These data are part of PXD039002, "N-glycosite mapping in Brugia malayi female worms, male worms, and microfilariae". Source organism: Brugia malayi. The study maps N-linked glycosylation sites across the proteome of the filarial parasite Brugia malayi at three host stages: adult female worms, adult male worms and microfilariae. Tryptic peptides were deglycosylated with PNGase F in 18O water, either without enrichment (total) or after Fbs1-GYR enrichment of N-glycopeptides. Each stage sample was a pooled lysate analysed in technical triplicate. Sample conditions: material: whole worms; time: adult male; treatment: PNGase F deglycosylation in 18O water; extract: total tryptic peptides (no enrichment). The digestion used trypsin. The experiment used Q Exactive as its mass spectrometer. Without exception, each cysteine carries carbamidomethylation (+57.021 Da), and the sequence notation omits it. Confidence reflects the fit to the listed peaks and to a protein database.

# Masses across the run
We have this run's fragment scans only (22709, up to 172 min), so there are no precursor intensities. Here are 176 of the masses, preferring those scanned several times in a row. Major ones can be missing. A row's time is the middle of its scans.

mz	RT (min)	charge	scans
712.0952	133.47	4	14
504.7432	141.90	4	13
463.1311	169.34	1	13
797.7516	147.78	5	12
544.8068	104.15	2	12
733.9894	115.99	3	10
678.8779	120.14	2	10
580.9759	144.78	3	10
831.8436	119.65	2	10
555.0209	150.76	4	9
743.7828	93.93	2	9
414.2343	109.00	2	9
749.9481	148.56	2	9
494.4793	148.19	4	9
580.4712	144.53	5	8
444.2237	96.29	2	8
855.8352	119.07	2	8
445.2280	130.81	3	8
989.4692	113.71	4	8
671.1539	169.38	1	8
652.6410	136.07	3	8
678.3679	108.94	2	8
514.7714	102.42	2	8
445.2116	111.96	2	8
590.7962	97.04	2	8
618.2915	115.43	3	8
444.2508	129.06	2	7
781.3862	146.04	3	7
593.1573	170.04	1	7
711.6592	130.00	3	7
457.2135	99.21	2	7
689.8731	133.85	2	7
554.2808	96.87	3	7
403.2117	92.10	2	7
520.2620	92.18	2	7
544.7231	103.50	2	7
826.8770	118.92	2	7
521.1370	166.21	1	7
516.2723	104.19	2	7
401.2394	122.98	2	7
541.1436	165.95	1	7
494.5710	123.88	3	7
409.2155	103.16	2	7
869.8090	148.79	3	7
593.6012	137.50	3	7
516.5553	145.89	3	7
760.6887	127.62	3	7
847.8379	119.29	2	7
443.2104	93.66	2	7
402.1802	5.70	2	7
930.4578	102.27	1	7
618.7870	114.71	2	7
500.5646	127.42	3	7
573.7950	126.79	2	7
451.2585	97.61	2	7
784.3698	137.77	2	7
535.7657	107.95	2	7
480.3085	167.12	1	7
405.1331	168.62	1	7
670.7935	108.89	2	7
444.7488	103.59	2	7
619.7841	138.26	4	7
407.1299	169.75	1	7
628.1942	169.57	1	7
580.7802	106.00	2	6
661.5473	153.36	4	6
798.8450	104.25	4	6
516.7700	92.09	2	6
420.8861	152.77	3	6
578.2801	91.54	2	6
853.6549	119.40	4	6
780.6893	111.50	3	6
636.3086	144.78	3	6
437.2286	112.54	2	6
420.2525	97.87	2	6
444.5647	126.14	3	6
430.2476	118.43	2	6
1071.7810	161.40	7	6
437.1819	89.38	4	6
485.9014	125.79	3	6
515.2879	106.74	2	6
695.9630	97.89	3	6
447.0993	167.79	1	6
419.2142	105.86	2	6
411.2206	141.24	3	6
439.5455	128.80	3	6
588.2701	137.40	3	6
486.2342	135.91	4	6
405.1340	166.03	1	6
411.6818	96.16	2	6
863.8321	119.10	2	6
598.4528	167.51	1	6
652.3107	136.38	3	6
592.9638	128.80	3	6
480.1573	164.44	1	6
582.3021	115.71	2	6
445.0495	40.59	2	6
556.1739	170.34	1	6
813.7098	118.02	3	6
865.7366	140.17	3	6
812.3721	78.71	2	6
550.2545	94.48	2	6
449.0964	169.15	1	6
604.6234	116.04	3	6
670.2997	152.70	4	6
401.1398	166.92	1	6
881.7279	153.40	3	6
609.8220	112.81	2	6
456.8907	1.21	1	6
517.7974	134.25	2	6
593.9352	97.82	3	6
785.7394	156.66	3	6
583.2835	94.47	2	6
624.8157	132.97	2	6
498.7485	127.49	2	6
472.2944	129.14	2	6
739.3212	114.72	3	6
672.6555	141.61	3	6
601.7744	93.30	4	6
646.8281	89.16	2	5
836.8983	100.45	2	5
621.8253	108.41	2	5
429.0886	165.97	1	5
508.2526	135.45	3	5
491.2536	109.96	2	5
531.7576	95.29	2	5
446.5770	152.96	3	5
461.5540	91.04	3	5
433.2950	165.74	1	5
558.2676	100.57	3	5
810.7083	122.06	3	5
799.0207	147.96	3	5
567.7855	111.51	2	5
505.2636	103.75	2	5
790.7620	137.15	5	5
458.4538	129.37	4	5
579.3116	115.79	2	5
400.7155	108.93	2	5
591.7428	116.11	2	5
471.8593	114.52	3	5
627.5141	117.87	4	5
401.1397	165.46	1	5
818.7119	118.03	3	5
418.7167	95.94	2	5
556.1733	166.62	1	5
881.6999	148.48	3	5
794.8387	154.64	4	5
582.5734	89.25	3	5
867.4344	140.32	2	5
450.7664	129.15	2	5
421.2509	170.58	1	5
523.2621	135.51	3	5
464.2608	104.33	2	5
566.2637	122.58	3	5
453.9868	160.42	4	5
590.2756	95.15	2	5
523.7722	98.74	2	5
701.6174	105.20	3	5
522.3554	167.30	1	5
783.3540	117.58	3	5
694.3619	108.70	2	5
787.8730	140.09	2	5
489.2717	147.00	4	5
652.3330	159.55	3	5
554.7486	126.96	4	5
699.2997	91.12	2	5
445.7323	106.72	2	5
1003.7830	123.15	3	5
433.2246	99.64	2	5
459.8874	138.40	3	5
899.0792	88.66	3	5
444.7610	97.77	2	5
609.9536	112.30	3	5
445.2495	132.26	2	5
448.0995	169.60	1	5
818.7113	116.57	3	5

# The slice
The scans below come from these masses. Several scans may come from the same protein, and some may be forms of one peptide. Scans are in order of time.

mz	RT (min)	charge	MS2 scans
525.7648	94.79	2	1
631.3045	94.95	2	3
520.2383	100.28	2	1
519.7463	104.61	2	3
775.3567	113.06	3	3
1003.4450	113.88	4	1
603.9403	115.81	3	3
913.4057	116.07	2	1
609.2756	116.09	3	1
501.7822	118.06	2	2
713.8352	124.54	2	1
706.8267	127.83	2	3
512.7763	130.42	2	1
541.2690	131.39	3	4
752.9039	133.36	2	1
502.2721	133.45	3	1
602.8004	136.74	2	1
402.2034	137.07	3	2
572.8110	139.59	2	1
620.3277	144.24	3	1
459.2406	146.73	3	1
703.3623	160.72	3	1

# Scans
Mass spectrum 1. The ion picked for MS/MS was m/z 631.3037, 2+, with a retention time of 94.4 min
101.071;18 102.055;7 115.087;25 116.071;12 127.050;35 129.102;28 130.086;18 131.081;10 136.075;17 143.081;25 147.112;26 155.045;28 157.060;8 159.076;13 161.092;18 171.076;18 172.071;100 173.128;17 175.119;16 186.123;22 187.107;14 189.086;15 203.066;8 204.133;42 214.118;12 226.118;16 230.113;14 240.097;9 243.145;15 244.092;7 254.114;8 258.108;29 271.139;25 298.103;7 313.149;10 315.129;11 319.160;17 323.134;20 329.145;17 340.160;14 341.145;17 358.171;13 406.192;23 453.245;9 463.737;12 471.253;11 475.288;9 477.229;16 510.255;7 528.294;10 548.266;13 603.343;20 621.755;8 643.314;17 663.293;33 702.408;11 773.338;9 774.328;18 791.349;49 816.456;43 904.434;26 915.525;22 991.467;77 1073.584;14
Interpreted peaks: 147.112: y1; 204.133: y2; 319.160: y3; 406.192: y4; 477.229: y5; 548.266: y6; 663.293: y7; 791.349: y8; 904.434: y9; 991.467: y10; 172.071: b2; 271.139: b3; 358.171: b4; 471.253: b5; 129.102: y1-18; 130.086: y1-17; 186.123: y2-18; 187.107: y2-17; 773.338: y8-18; 774.328: y8-17; 155.045: b2-17; 254.114: b3-17; 340.160: b4-18; 341.145: b4-17; 453.245: b5-18; 243.145: a3; 115.087: AA-28 internal; 131.081: AS-28 internal; 143.081: AA internal; 159.076: AS internal; 203.066: SD internal; 214.118: NV internal; 230.113: AAS internal; 244.092: QD internal; 258.108: DAA internal; 315.129: QDA internal; 101.071: Q immonium
Match: GNVSIQDAASDGK (confidence 99%)
From: Uncharacterized protein (Bm12386, A0A4E9F1V6)

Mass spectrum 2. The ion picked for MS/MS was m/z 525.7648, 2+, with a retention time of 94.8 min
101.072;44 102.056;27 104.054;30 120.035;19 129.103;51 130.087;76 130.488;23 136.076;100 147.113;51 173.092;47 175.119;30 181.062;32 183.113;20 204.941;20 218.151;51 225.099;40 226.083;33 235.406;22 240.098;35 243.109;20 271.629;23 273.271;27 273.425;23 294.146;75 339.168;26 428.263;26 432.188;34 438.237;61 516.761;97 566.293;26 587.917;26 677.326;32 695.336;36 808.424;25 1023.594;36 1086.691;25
Interpreted peaks: 147.113: y1; 218.151: y2; 438.237: y4; 566.293: y5; 695.336: y6; 808.424: y7; 243.109: b2; 129.103: y1-18; 130.087: y1-17; 677.326: y6-18; 225.099: b2-18; 226.083: b2-17; 339.168: b3-17; 101.072: a1; 516.761: precursor-18(2+); 102.056: E immonium; 136.076: Y immonium
Match: QNLEQGYAK (confidence 99%)
From: Uncharacterized protein (Bm12386, A0A4E9F1V6)

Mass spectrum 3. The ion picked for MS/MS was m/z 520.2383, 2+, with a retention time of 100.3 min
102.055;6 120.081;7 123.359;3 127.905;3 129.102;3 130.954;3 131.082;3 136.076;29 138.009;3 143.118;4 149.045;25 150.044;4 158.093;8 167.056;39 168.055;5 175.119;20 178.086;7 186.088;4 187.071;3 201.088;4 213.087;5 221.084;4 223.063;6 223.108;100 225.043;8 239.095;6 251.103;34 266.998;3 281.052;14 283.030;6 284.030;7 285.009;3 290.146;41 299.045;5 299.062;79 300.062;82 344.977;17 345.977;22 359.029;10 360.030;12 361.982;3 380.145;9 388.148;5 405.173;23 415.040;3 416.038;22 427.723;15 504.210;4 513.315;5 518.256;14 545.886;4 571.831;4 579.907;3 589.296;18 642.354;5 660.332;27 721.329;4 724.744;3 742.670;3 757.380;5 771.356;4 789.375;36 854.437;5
Interpreted peaks: 175.119: y1; 290.146: y2; 405.173: y3; 518.256: y4; 589.296: y5; 660.332: y6; 789.375: y7; 251.103: b2; 380.145: b3; 158.093: y1-17; 388.148: y3-17; 504.210: b5-18; 223.108: a2; 201.088: EA internal; 102.055: E immonium; 136.076: Y immonium
Match: SYEAALN[Deamidated]DR (confidence 99%)
From: Uncharacterized protein (Bm12386, A0A4E9F1V6)

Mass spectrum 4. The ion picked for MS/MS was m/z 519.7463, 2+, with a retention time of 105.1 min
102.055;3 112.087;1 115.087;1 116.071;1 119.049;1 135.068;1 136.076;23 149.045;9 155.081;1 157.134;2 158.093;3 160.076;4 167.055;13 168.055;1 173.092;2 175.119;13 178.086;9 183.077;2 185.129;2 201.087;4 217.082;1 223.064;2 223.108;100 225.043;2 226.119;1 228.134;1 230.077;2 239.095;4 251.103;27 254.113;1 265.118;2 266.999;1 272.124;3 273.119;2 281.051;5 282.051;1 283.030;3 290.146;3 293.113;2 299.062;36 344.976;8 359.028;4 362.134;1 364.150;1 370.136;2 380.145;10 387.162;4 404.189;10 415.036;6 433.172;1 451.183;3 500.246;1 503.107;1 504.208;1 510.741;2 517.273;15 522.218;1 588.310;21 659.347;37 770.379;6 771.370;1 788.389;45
Against scan 3, the neutral mass is about 0.98 Da lighter. The peaks in common include scan 3's b2, b3, y1 and y2. Shifted by that mass: scan 3's y3 to 404.189, y4 to 517.273, y5 to 588.310, y6 to 659.347, y7 to 788.389.
Interpreted peaks: 175.119: y1; 290.146: y2; 404.189: y3; 517.273: y4; 588.310: y5; 659.347: y6; 788.389: y7; 251.103: b2; 380.145: b3; 451.183: b4; 522.218: b5; 158.093: y1-17; 273.119: y2-17; 387.162: y3-17; 500.246: y4-17; 770.379: y7-18; 771.370: y7-17; 362.134: b3-18; 433.172: b4-18; 504.208: b5-18; 223.108: a2; 510.741: precursor-18(2+); 157.134: AL-28 internal; 173.092: EA-28 internal; 183.077: EA-18 internal; 185.129: AL internal; 201.087: EA internal; 228.134: LN internal; 230.077: ND internal; 254.113: EAA-18 internal; 265.118: YE-28 internal; 272.124: EAA internal; 293.113: YE internal; 364.150: YEA internal; 102.055: E immonium; 112.087: R-17 immonium; 136.076: Y immonium
Match: SYEAALNDR (confidence 99%)
From: Uncharacterized protein (Bm12386, A0A4E9F1V6)

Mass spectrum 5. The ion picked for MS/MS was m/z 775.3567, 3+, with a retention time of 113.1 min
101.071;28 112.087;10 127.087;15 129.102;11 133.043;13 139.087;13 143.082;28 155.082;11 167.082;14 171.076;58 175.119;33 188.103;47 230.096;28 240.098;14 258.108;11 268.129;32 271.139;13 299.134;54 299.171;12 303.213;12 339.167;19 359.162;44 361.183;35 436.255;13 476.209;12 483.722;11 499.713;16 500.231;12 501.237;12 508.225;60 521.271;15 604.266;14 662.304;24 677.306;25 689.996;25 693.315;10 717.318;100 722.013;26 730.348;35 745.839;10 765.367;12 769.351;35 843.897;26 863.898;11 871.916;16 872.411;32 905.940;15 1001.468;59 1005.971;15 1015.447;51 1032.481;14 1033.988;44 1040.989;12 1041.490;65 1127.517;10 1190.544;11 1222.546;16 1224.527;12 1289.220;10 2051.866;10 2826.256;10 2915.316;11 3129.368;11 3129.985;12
Interpreted peaks: none
Match: not identified

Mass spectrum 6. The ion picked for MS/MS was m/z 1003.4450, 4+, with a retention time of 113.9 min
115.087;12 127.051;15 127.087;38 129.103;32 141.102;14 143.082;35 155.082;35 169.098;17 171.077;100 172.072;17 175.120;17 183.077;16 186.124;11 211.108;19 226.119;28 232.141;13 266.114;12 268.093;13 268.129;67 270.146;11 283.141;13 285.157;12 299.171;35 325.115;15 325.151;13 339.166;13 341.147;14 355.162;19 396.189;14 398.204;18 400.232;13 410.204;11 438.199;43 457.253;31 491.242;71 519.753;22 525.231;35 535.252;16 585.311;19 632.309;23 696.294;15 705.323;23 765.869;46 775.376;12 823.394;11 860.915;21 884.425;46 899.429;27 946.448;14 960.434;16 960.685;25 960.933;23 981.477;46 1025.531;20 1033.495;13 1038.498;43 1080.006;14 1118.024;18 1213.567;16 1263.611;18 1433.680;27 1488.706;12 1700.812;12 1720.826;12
Interpreted peaks: none
Match: unidentified

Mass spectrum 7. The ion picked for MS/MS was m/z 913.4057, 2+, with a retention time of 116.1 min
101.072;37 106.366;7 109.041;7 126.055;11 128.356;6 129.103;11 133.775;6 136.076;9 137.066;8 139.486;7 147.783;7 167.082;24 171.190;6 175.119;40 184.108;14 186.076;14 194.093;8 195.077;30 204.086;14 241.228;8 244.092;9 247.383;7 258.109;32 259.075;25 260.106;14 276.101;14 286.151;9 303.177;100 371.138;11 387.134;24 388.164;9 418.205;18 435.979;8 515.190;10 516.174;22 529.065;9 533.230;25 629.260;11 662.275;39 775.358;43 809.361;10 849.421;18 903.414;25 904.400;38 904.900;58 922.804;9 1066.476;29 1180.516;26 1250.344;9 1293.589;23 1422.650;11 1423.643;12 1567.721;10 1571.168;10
Interpreted peaks: 175.119: y1; 303.177: y2; 418.205: y3; 533.230: y4; 662.275: y5; 775.358: y6; 903.414: y7; 1066.476: y8; 1180.516: y9; 1422.650: y11; 276.101: b2; 1293.589: b10; 286.151: y2-17; 259.075: b2-17; 387.134: b3-17; 515.190: b4-18; 516.174: b4-17; 629.260: b5-17; 101.072: a1; 904.400: precursor-18(2+); 904.900: precursor-17(2+); 244.092: DQ internal; 258.109: QE internal; 136.076: Y immonium; 1423.643: y11+i
Match: QM[Oxidation]QELNYQLEDDQR (confidence 99%)
From: Uncharacterized protein (Bm12386, A0A4E9F1V6)

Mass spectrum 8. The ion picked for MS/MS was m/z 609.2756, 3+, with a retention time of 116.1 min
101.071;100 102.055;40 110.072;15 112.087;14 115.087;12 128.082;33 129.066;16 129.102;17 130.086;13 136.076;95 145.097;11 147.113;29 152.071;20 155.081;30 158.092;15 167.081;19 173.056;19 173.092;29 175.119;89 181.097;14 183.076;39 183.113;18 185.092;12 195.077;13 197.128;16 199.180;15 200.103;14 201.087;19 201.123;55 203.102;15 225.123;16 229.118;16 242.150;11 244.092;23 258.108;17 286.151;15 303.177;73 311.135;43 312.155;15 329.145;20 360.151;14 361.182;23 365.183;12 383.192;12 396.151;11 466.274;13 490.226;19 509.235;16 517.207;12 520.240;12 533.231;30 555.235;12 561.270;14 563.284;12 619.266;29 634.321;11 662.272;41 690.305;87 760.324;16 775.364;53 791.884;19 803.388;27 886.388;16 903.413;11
Same neutral mass as scan 7, in a different charge state and at about the same time. The peaks in common include that scan's y1, y2, y4, y5, y6 and y7.
Interpreted peaks: 175.119: y1; 303.177: y2; 533.231: y4; 662.272: y5; 775.364: y6; 903.413: y7; 760.324: b6; 158.092: y1-17; 286.151: y2-17; 886.388: y7-17; 101.071: a1; 520.240: ELNY internal; 102.055: E immonium; 112.087: R-17 immonium; 136.076: Y immonium
Match: QM[Oxidation]QELNYQLEDDQR (confidence 90%)
From: Uncharacterized protein (Bm12386, A0A4E9F1V6)

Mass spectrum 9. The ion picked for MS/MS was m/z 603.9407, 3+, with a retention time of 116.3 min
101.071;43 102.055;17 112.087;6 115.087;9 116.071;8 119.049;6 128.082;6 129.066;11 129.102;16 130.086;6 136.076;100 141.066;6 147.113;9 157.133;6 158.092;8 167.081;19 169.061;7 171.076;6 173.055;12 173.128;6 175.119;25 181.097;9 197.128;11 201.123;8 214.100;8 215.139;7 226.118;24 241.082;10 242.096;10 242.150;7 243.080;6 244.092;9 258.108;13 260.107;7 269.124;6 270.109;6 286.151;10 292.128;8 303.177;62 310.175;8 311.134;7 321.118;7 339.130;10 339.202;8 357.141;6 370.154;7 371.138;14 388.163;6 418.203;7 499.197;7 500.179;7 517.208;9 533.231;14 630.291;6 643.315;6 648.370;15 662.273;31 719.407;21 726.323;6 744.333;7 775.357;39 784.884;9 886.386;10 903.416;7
Relative to scan 7, this peptide measures about 16.00 Da lighter. Recurring here: scan 7's y1, y2, y3, y4, y5, y6 and y7. Shifted by that mass: scan 7's b2 to 260.107.
Interpreted peaks: 175.119: y1; 303.177: y2; 418.203: y3; 533.231: y4; 662.273: y5; 775.357: y6; 903.416: y7; 260.107: b2; 388.163: b3; 517.208: b4; 630.291: b5; 744.333: b6; 158.092: y1-17; 286.151: y2-17; 886.386: y7-17; 242.096: b2-18; 243.080: b2-17; 370.154: b3-18; 371.138: b3-17; 499.197: b4-18; 500.179: b4-17; 726.323: b6-18; 101.071: a1; 242.150: QL internal; 244.092: DQ internal; 258.108: QE internal; 292.128: YQ internal; 102.055: E immonium; 112.087: R-17 immonium; 136.076: Y immonium
Match: QMQELNYQLEDDQR (confidence 99%)
From: Uncharacterized protein (Bm12386, A0A4E9F1V6)

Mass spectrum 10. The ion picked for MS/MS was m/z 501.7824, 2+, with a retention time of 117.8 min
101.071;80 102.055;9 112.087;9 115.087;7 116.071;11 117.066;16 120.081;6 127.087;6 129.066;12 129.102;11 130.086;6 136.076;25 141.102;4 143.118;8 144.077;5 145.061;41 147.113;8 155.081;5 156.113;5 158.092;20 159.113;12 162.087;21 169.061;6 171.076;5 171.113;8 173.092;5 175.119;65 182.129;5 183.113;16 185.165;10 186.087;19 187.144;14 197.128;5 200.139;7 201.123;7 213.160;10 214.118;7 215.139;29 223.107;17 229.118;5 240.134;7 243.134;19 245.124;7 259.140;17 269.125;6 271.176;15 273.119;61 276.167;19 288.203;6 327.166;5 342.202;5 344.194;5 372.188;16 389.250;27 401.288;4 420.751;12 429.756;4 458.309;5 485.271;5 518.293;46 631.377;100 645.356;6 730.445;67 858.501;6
Interpreted peaks: 175.119: y1; 276.167: y2; 389.250: y3; 518.293: y4; 631.377: y5; 730.445: y6; 858.501: y7; 429.756: y7(2+); 145.061: b2; 273.119: b3; 372.188: b4; 485.271: b5; 158.092: y1-17; 259.140: y2-17; 420.751: y7-18(2+); 117.066: a2; 245.124: a3; 344.194: a4; 185.165: VL-28 internal; 186.087: GQ internal; 187.144: IT-28 internal; 197.128: IT-18 internal; 213.160: VL internal; 215.139: IT internal; 243.134: LE internal; 342.202: VLE internal; 101.071: Q immonium; 102.055: E immonium; 112.087: R-17 immonium
Match: SGQVLEITR (confidence 99%)
From: Vacuolar proton pump subunit B (Bma-vha-12, A0A0K0IZ72)

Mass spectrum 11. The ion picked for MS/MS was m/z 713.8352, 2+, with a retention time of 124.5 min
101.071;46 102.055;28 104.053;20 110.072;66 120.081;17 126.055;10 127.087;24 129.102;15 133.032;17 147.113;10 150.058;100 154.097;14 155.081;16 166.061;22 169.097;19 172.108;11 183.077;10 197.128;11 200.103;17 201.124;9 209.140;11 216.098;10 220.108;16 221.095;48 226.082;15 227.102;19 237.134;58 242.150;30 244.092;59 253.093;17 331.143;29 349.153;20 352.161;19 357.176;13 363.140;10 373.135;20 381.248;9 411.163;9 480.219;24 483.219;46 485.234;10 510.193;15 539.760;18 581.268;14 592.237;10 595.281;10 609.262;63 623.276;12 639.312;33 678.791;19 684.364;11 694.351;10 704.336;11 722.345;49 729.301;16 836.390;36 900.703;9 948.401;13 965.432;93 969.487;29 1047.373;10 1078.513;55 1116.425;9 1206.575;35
Interpreted peaks: 150.058: y1; 221.095: y2; 349.153: y3; 237.134: b2; 352.161: b3; 480.219: b4; 609.262: b5; 722.345: b6; 836.390: b7; 965.432: b8; 483.219: b8(2+); 1078.513: b9; 539.760: b9(2+); 1206.575: b10; 639.312: b11(2+); 331.143: y3-18; 592.237: b5-17; 704.336: b6-18; 948.401: b8-17; 595.281: b10-17(2+); 209.140: a2; 581.268: a5; 694.351: a6; 172.108: QA-28 internal; 200.103: QA internal; 216.098: DQ-28 internal; 242.150: LQ internal; 244.092: DQ internal; 253.093: HD internal; 357.176: EIN internal; 373.135: DQE internal; 485.234: QEIN internal; 510.193: HDQE internal; 101.071: Q immonium; 102.055: E immonium; 104.053: M immonium; 110.072: H immonium
Match: VHDQEINELQAM (confidence 99%)
From: Uncharacterized protein (Bm12386, A0A4E9F1V6)

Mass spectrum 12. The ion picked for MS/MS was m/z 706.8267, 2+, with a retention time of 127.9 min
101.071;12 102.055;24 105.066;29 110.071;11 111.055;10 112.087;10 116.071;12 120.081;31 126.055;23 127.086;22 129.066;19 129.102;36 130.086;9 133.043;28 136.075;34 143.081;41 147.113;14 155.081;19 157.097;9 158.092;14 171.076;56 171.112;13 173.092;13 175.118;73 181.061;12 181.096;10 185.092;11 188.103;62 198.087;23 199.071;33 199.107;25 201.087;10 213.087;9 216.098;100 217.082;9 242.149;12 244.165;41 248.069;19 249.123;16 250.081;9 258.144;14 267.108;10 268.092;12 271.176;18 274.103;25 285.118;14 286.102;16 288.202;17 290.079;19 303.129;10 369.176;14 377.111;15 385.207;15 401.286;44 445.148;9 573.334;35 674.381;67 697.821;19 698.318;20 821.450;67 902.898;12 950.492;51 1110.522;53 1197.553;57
Interpreted peaks: 175.118: y1; 288.202: y2; 401.286: y3; 573.334: y5; 674.381: y6; 821.450: y7; 950.492: y8; 1110.522: y9; 1197.553: y10; 216.098: b2; 303.129: b3; 158.092: y1-17; 271.176: y2-17; 198.087: b2-18; 199.071: b2-17; 285.118: b3-18; 286.102: b3-17; 445.148: b4-18; 188.103: a2; 697.821: precursor-18(2+); 698.318: precursor-17(2+); 248.069: SC internal; 249.123: FT internal; 274.103: TGD internal; 290.079: CE internal; 377.111: SCE internal; 102.055: E immonium; 112.087: R-17 immonium; 120.081: F immonium; 133.043: C(cam) immonium
Match: NTSCEFTGDILR (confidence 99%)
From: Vacuolar proton pump subunit B (Bma-vha-12, A0A0K0IZ72)

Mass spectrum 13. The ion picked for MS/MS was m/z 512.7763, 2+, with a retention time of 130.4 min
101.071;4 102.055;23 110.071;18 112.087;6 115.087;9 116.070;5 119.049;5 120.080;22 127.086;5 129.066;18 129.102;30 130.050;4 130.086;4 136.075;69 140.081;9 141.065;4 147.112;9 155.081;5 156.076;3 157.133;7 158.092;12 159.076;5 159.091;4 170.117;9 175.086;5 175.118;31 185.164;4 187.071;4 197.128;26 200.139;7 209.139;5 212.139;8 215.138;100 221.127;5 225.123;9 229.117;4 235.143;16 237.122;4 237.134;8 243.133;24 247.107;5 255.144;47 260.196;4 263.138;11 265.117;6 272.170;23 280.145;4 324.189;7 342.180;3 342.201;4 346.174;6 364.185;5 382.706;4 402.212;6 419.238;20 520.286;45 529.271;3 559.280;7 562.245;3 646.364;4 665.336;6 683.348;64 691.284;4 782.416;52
Interpreted peaks: 175.118: y1; 272.170: y2; 419.238: y3; 520.286: y4; 683.348: y5; 342.180: y5(2+); 782.416: y6; 243.133: b2; 342.201: b3; 158.092: y1-17; 255.144: y2-17; 402.212: y3-17; 665.336: y5-18; 382.706: y6-18(2+); 225.123: b2-18; 324.189: b3-18; 102.055: a1; 215.138: a2; 235.143: VY-28 internal; 237.122: YT-28 internal; 247.107: YT-18 internal; 263.138: VY internal; 265.117: YT internal; 346.174: TFP internal; 364.185: VYT internal; 112.087: R-17 immonium; 120.080: F immonium; 136.075: Y immonium
Match: EIVYTFPR (confidence 99%)
From: Uncharacterized protein (Bm12386, A0A4E9F1V6)

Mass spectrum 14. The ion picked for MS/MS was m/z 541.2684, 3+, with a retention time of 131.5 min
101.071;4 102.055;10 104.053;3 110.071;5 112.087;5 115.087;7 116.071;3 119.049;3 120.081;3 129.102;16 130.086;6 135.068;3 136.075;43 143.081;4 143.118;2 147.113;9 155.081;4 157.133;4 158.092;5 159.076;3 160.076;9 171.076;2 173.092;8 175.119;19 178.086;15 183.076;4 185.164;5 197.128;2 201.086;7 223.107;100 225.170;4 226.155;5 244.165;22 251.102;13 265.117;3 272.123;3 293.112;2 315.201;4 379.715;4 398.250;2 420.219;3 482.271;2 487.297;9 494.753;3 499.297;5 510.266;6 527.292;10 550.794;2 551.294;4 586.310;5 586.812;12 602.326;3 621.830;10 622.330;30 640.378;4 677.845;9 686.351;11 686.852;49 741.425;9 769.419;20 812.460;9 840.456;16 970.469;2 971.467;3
Interpreted peaks: 175.119: y1; 487.297: y4; 602.326: y5; 379.715: y6(2+); 550.794: y9(2+); 586.310: y10(2+); 621.830: y11(2+); 686.351: y12(2+); 251.102: b2; 158.092: y1-17; 398.250: y3-18; 970.469: y8-17; 223.107: a2; 272.123: EAA internal; 101.071: Q immonium; 102.055: E immonium; 112.087: R-17 immonium; 136.075: Y immonium; 971.467: y8-17+i
Match: SYEAALNDRDAQIR (confidence 99%)
From: Uncharacterized protein (Bm12386, A0A4E9F1V6)

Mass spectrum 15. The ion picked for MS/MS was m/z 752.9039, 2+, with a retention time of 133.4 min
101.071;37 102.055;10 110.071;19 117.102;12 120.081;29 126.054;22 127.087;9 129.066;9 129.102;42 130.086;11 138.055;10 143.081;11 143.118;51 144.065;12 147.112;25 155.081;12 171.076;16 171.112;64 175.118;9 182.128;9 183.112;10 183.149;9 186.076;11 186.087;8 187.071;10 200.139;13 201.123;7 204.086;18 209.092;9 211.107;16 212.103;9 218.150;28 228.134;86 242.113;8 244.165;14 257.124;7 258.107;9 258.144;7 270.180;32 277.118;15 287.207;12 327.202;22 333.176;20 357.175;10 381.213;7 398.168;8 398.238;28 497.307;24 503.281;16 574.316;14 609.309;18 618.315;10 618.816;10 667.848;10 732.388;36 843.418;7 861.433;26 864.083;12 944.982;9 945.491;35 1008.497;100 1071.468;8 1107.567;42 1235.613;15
Interpreted peaks: 147.112: y1; 218.150: y2; 333.176: y3; 503.281: y5; 574.316: y6; 732.388: y8; 861.433: y9; 1008.497: y10; 1107.567: y11; 1235.613: y12; 618.315: y12(2+); 667.848: y13(2+); 171.112: b2; 270.180: b3; 398.238: b4; 497.307: b5; 129.102: y1-18; 130.086: y1-17; 200.139: y2-18; 201.123: y2-17; 843.418: y9-18; 609.309: y12-18(2+); 381.213: b4-17; 143.118: a2; 129.066: AG internal; 187.071: EG internal; 228.134: VQ internal; 277.118: FE internal; 327.202: VVQ internal; 357.175: AGID internal; 101.071: Q immonium; 102.055: E immonium; 120.081: F immonium; 618.816: y12(2+)+i
Match: AVVQVFEGTAGIDAK (confidence 99%)
From: Vacuolar proton pump subunit B (Bma-vha-12, A0A0K0IZ72)

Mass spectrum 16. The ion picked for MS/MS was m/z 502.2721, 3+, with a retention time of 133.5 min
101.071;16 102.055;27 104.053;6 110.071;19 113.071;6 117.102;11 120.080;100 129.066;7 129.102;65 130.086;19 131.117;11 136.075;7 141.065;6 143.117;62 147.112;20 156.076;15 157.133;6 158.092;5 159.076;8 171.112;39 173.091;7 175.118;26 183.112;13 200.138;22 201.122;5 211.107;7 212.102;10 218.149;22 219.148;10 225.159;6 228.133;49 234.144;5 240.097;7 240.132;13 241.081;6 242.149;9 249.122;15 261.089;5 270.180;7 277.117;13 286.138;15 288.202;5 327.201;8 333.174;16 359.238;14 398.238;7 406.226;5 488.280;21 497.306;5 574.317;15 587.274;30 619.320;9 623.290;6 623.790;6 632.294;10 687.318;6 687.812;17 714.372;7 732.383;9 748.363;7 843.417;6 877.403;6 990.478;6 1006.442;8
Same neutral mass as scan 15, at another charge and at about the same time. Shared peaks include that scan's b3, b4, b5, y1, y2, y3, y6 and y8.
Interpreted peaks: 147.112: y1; 218.149: y2; 333.174: y3; 574.317: y6; 732.383: y8; 171.112: b2; 270.180: b3; 398.238: b4; 497.306: b5; 129.102: y1-18; 130.086: y1-17; 200.138: y2-18; 201.122: y2-17; 714.372: y8-18; 843.417: y9-18; 990.478: y10-18; 143.117: a2; 286.138: GID internal; 327.201: VVQ internal; 101.071: Q immonium; 102.055: E immonium; 120.080: F immonium
Match: AVVQVFEGTAGIDAK (confidence 99%)
From: Vacuolar proton pump subunit B (Bma-vha-12, A0A0K0IZ72)
Looks chimeric with: LQEKEEEMEALR, 3+, precursor 502.25. Ions: 175.118: y1; 242.149: b2; 288.202: y2; 359.238: y3; 488.280: y4; 619.320: y5; 748.363: y6; 877.403: y7; 1006.442: y8

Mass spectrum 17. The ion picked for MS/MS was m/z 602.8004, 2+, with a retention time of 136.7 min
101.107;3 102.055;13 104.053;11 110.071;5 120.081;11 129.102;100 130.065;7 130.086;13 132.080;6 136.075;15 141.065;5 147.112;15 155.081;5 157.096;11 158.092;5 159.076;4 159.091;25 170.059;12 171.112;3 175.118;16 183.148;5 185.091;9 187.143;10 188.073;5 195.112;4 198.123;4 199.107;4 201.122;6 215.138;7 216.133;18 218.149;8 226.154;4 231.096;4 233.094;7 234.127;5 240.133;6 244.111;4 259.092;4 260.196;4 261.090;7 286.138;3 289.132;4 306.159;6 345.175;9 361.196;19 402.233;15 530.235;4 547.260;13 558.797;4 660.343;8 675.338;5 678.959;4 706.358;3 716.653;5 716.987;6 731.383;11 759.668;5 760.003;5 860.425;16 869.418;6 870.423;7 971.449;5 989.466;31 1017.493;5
Interpreted peaks: 175.118: y1; 361.196: y2; 547.260: y4; 660.343: y5; 731.383: y6; 860.425: y7; 989.466: y8; 216.133: b2; 345.175: b3; 158.092: y1-17; 530.235: y4-17; 971.449: y8-18; 198.123: b2-18; 199.107: b2-17; 101.107: K immonium; 102.055: E immonium; 159.091: W immonium
Match: SKEEAIGEWR (confidence 99%)
From: Uncharacterized protein (Bm12386, A0A4E9F1V6)

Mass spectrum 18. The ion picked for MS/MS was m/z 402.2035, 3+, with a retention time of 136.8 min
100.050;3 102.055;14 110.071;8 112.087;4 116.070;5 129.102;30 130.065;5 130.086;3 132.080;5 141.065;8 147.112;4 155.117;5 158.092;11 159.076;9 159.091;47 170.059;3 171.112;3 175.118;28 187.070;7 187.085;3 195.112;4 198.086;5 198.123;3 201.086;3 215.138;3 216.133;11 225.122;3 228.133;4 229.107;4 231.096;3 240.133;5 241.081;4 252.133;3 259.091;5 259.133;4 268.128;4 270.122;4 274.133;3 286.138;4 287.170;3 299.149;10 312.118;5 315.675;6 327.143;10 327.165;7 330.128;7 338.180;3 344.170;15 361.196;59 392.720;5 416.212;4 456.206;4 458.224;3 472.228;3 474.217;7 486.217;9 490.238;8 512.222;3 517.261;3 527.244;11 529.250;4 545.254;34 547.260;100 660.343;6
Same neutral mass as scan 17, at another charge and at about the same time. Shared peaks include scan 17's b2, y1, y2, y4 and y5.
Interpreted peaks: 175.118: y1; 361.196: y2; 490.238: y3; 547.260: y4; 274.133: y4(2+); 660.343: y5; 216.133: b2; 474.217: b4; 545.254: b5; 158.092: y1-17; 344.170: y2-17; 472.228: y3-18; 529.250: y4-18; 198.123: b2-18; 327.165: b3-18; 456.206: b4-18; 527.244: b5-18; 517.261: a5; 159.076: GE-28 internal; 171.112: IG internal; 187.070: GE internal; 201.086: EA internal; 231.096: EE-28 internal; 241.081: EE-18 internal; 259.091: EE internal; 312.118: EEA-18 internal; 330.128: EEA internal; 458.224: KEEA internal; 102.055: E immonium; 112.087: R-17 immonium; 159.091: W immonium
Match: SKEEAIGEWR (confidence 99%)
From: Uncharacterized protein (Bm12386, A0A4E9F1V6)

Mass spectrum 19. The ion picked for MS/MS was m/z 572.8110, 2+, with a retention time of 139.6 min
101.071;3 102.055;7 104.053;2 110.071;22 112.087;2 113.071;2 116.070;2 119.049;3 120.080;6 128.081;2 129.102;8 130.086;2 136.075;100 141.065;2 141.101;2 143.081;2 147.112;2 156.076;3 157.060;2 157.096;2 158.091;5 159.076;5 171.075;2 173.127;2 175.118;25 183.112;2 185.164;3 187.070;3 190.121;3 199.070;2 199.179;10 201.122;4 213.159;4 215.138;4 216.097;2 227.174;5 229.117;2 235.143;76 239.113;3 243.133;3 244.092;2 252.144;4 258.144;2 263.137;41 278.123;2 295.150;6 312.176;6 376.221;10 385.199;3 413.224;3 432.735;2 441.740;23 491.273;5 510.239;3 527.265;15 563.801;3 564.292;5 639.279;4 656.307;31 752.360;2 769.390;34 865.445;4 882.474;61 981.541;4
Interpreted peaks: 175.118: y1; 312.176: y2; 413.224: y3; 527.265: y4; 656.307: y5; 769.390: y6; 385.199: y6(2+); 882.474: y7; 441.740: y7(2+); 981.541: y8; 491.273: y8(2+); 263.137: b2; 376.221: b3; 158.091: y1-17; 295.150: y2-17; 510.239: y4-17; 639.279: y5-17; 752.360: y6-17; 865.445: y7-17; 432.735: y7-18(2+); 235.143: a2; 563.801: precursor-18(2+); 564.292: precursor-17(2+); 185.164: VL-28 internal; 199.179: LL-28 internal; 213.159: VL internal; 215.138: LE-28 internal; 216.097: NT internal; 227.174: LL internal; 239.113: TH internal; 243.133: LE internal; 244.092: EN internal; 102.055: E immonium; 110.071: H immonium; 112.087: R-17 immonium; 136.075: Y immonium
Match: YVLLENTHR (confidence 99%)
From: Uncharacterized protein (Bm12386, A0A4E9F1V6)

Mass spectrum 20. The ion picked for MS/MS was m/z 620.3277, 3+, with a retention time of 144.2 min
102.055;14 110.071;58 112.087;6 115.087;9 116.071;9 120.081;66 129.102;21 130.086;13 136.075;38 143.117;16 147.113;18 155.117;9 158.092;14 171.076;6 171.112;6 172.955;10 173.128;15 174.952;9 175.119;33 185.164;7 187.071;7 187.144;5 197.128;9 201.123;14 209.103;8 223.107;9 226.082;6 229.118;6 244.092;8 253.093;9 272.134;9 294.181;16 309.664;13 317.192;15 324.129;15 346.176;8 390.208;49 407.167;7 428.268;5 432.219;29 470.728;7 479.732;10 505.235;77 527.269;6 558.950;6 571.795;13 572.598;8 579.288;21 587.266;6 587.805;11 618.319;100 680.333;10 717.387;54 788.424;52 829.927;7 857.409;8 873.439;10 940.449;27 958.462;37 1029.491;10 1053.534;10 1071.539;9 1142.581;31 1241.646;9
Interpreted peaks: 175.119: y1; 390.208: y3; 505.235: y4; 618.319: y5; 309.664: y5(2+); 717.387: y6; 788.424: y7; 829.927: y15(2+); 873.439: y16(2+); 201.123: b2; 857.409: b8; 958.462: b9; 479.732: b9(2+); 1071.539: b10; 1142.581: b11; 571.795: b11(2+); 1241.646: b12; 158.092: y1-17; 272.134: y2-17; 346.176: b3-18; 940.449: b9-18; 470.728: b9-18(2+); 1053.534: b10-18; 527.269: b10-18(2+); 173.128: a2; 143.117: VA-28 internal; 171.112: VA internal; 187.071: DA internal; 209.103: AH internal; 229.118: ID internal; 253.093: HD internal; 324.129: AHD internal; 110.071: H immonium; 112.087: R-17 immonium; 136.075: Y immonium
Match: LSYVAHDATIAVIDTNR (confidence 99%)
From: Actin-related protein 2/3 complex subunit (Bma-arx-3, A0A1P6BM25)

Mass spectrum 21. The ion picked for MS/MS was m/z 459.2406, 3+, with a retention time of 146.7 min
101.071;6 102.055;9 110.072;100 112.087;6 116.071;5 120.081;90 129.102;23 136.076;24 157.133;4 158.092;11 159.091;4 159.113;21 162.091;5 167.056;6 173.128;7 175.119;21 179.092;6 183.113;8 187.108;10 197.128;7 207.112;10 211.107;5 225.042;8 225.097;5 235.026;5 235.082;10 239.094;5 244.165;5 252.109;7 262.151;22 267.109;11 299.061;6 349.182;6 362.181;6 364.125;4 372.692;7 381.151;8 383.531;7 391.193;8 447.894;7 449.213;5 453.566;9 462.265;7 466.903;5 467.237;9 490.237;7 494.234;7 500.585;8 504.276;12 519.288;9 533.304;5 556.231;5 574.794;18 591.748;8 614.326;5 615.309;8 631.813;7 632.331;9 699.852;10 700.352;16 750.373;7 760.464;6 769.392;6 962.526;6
Interpreted peaks: 175.119: y1; 262.151: y2; 391.193: y3; 504.276: y4; 632.331: y5; 769.392: y6; 574.794: y9(2+); 383.531: y9(3+); 631.813: y10(2+); 494.234: b4; 372.692: b6(2+); 158.092: y1-17; 614.326: y5-18; 615.309: y5-17; 211.107: b2-17; 453.566: precursor-17(3+); 381.151: NHE internal; 101.071: Q immonium; 102.055: E immonium; 110.072: H immonium; 112.087: R-17 immonium
Match: LNHELHQLESR (confidence 99%)
From: Bm3385 (Bm3385, A0A4E9FRZ2)

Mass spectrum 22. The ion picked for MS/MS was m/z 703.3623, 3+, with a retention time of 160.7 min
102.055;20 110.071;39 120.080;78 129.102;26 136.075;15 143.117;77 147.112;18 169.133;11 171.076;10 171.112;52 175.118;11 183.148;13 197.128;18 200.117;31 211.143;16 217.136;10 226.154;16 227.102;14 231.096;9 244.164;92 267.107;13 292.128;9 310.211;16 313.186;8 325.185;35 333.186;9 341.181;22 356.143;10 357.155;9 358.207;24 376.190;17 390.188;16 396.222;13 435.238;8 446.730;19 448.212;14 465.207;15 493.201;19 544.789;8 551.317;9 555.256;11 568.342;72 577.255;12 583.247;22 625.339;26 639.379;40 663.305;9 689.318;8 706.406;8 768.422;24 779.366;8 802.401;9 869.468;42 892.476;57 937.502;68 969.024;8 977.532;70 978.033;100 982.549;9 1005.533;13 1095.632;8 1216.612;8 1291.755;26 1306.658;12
Interpreted peaks: none
Match: not identified

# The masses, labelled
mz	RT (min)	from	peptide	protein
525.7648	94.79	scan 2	QNLEQGYAK	Uncharacterized protein (A0A4E9F1V6)
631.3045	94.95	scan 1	GNVSIQDAASDGK	Uncharacterized protein (A0A4E9F1V6)
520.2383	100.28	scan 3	SYEAALN[Deamidated]DR	Uncharacterized protein (A0A4E9F1V6)
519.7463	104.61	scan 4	SYEAALNDR	Uncharacterized protein (A0A4E9F1V6)
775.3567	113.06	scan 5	not assigned	-
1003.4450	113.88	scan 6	not assigned	-
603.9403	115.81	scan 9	QMQELNYQLEDDQR	Uncharacterized protein (A0A4E9F1V6)
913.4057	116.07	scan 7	QM[Oxidation]QELNYQLEDDQR	Uncharacterized protein (A0A4E9F1V6)
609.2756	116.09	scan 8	QM[Oxidation]QELNYQLEDDQR	Uncharacterized protein (A0A4E9F1V6)
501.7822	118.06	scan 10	SGQVLEITR	Bma-vha-12
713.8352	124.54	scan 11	VHDQEINELQAM	Uncharacterized protein (A0A4E9F1V6)
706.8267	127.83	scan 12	NTSCEFTGDILR	Bma-vha-12
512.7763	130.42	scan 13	EIVYTFPR	Uncharacterized protein (A0A4E9F1V6)
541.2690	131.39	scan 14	SYEAALNDRDAQIR	Uncharacterized protein (A0A4E9F1V6)
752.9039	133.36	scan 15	AVVQVFEGTAGIDAK	Bma-vha-12
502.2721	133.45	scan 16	AVVQVFEGTAGIDAK	Bma-vha-12
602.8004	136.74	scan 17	SKEEAIGEWR	Uncharacterized protein (A0A4E9F1V6)
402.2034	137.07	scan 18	SKEEAIGEWR	Uncharacterized protein (A0A4E9F1V6)
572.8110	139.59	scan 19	YVLLENTHR	Uncharacterized protein (A0A4E9F1V6)
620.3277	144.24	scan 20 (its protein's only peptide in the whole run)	LSYVAHDATIAVIDTNR	Bma-arx-3 (rests on one peptide)
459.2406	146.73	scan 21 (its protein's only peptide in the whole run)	LNHELHQLESR	Bm3385 (A0A4E9FRZ2) (rests on one peptide)
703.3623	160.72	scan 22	not assigned	-

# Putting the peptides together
- Scans 1, 2, 3, 4, 7, 8, 9, 11, 13, 14, 17, 18 and 19: 9 peptides of Uncharacterized protein (Bm12386, A0A4E9F1V6). These scans cover residues 972-983, 1040-1048, 1078-1105, 1189-1220 and 1230-1237 of its 1301 residues.
- Scans 10, 12, 15 and 16: 3 peptides of Vacuolar proton pump subunit B (Bma-vha-12, A0A0K0IZ72). These scans cover residues 66-74 and 77-103 of its 505 residues.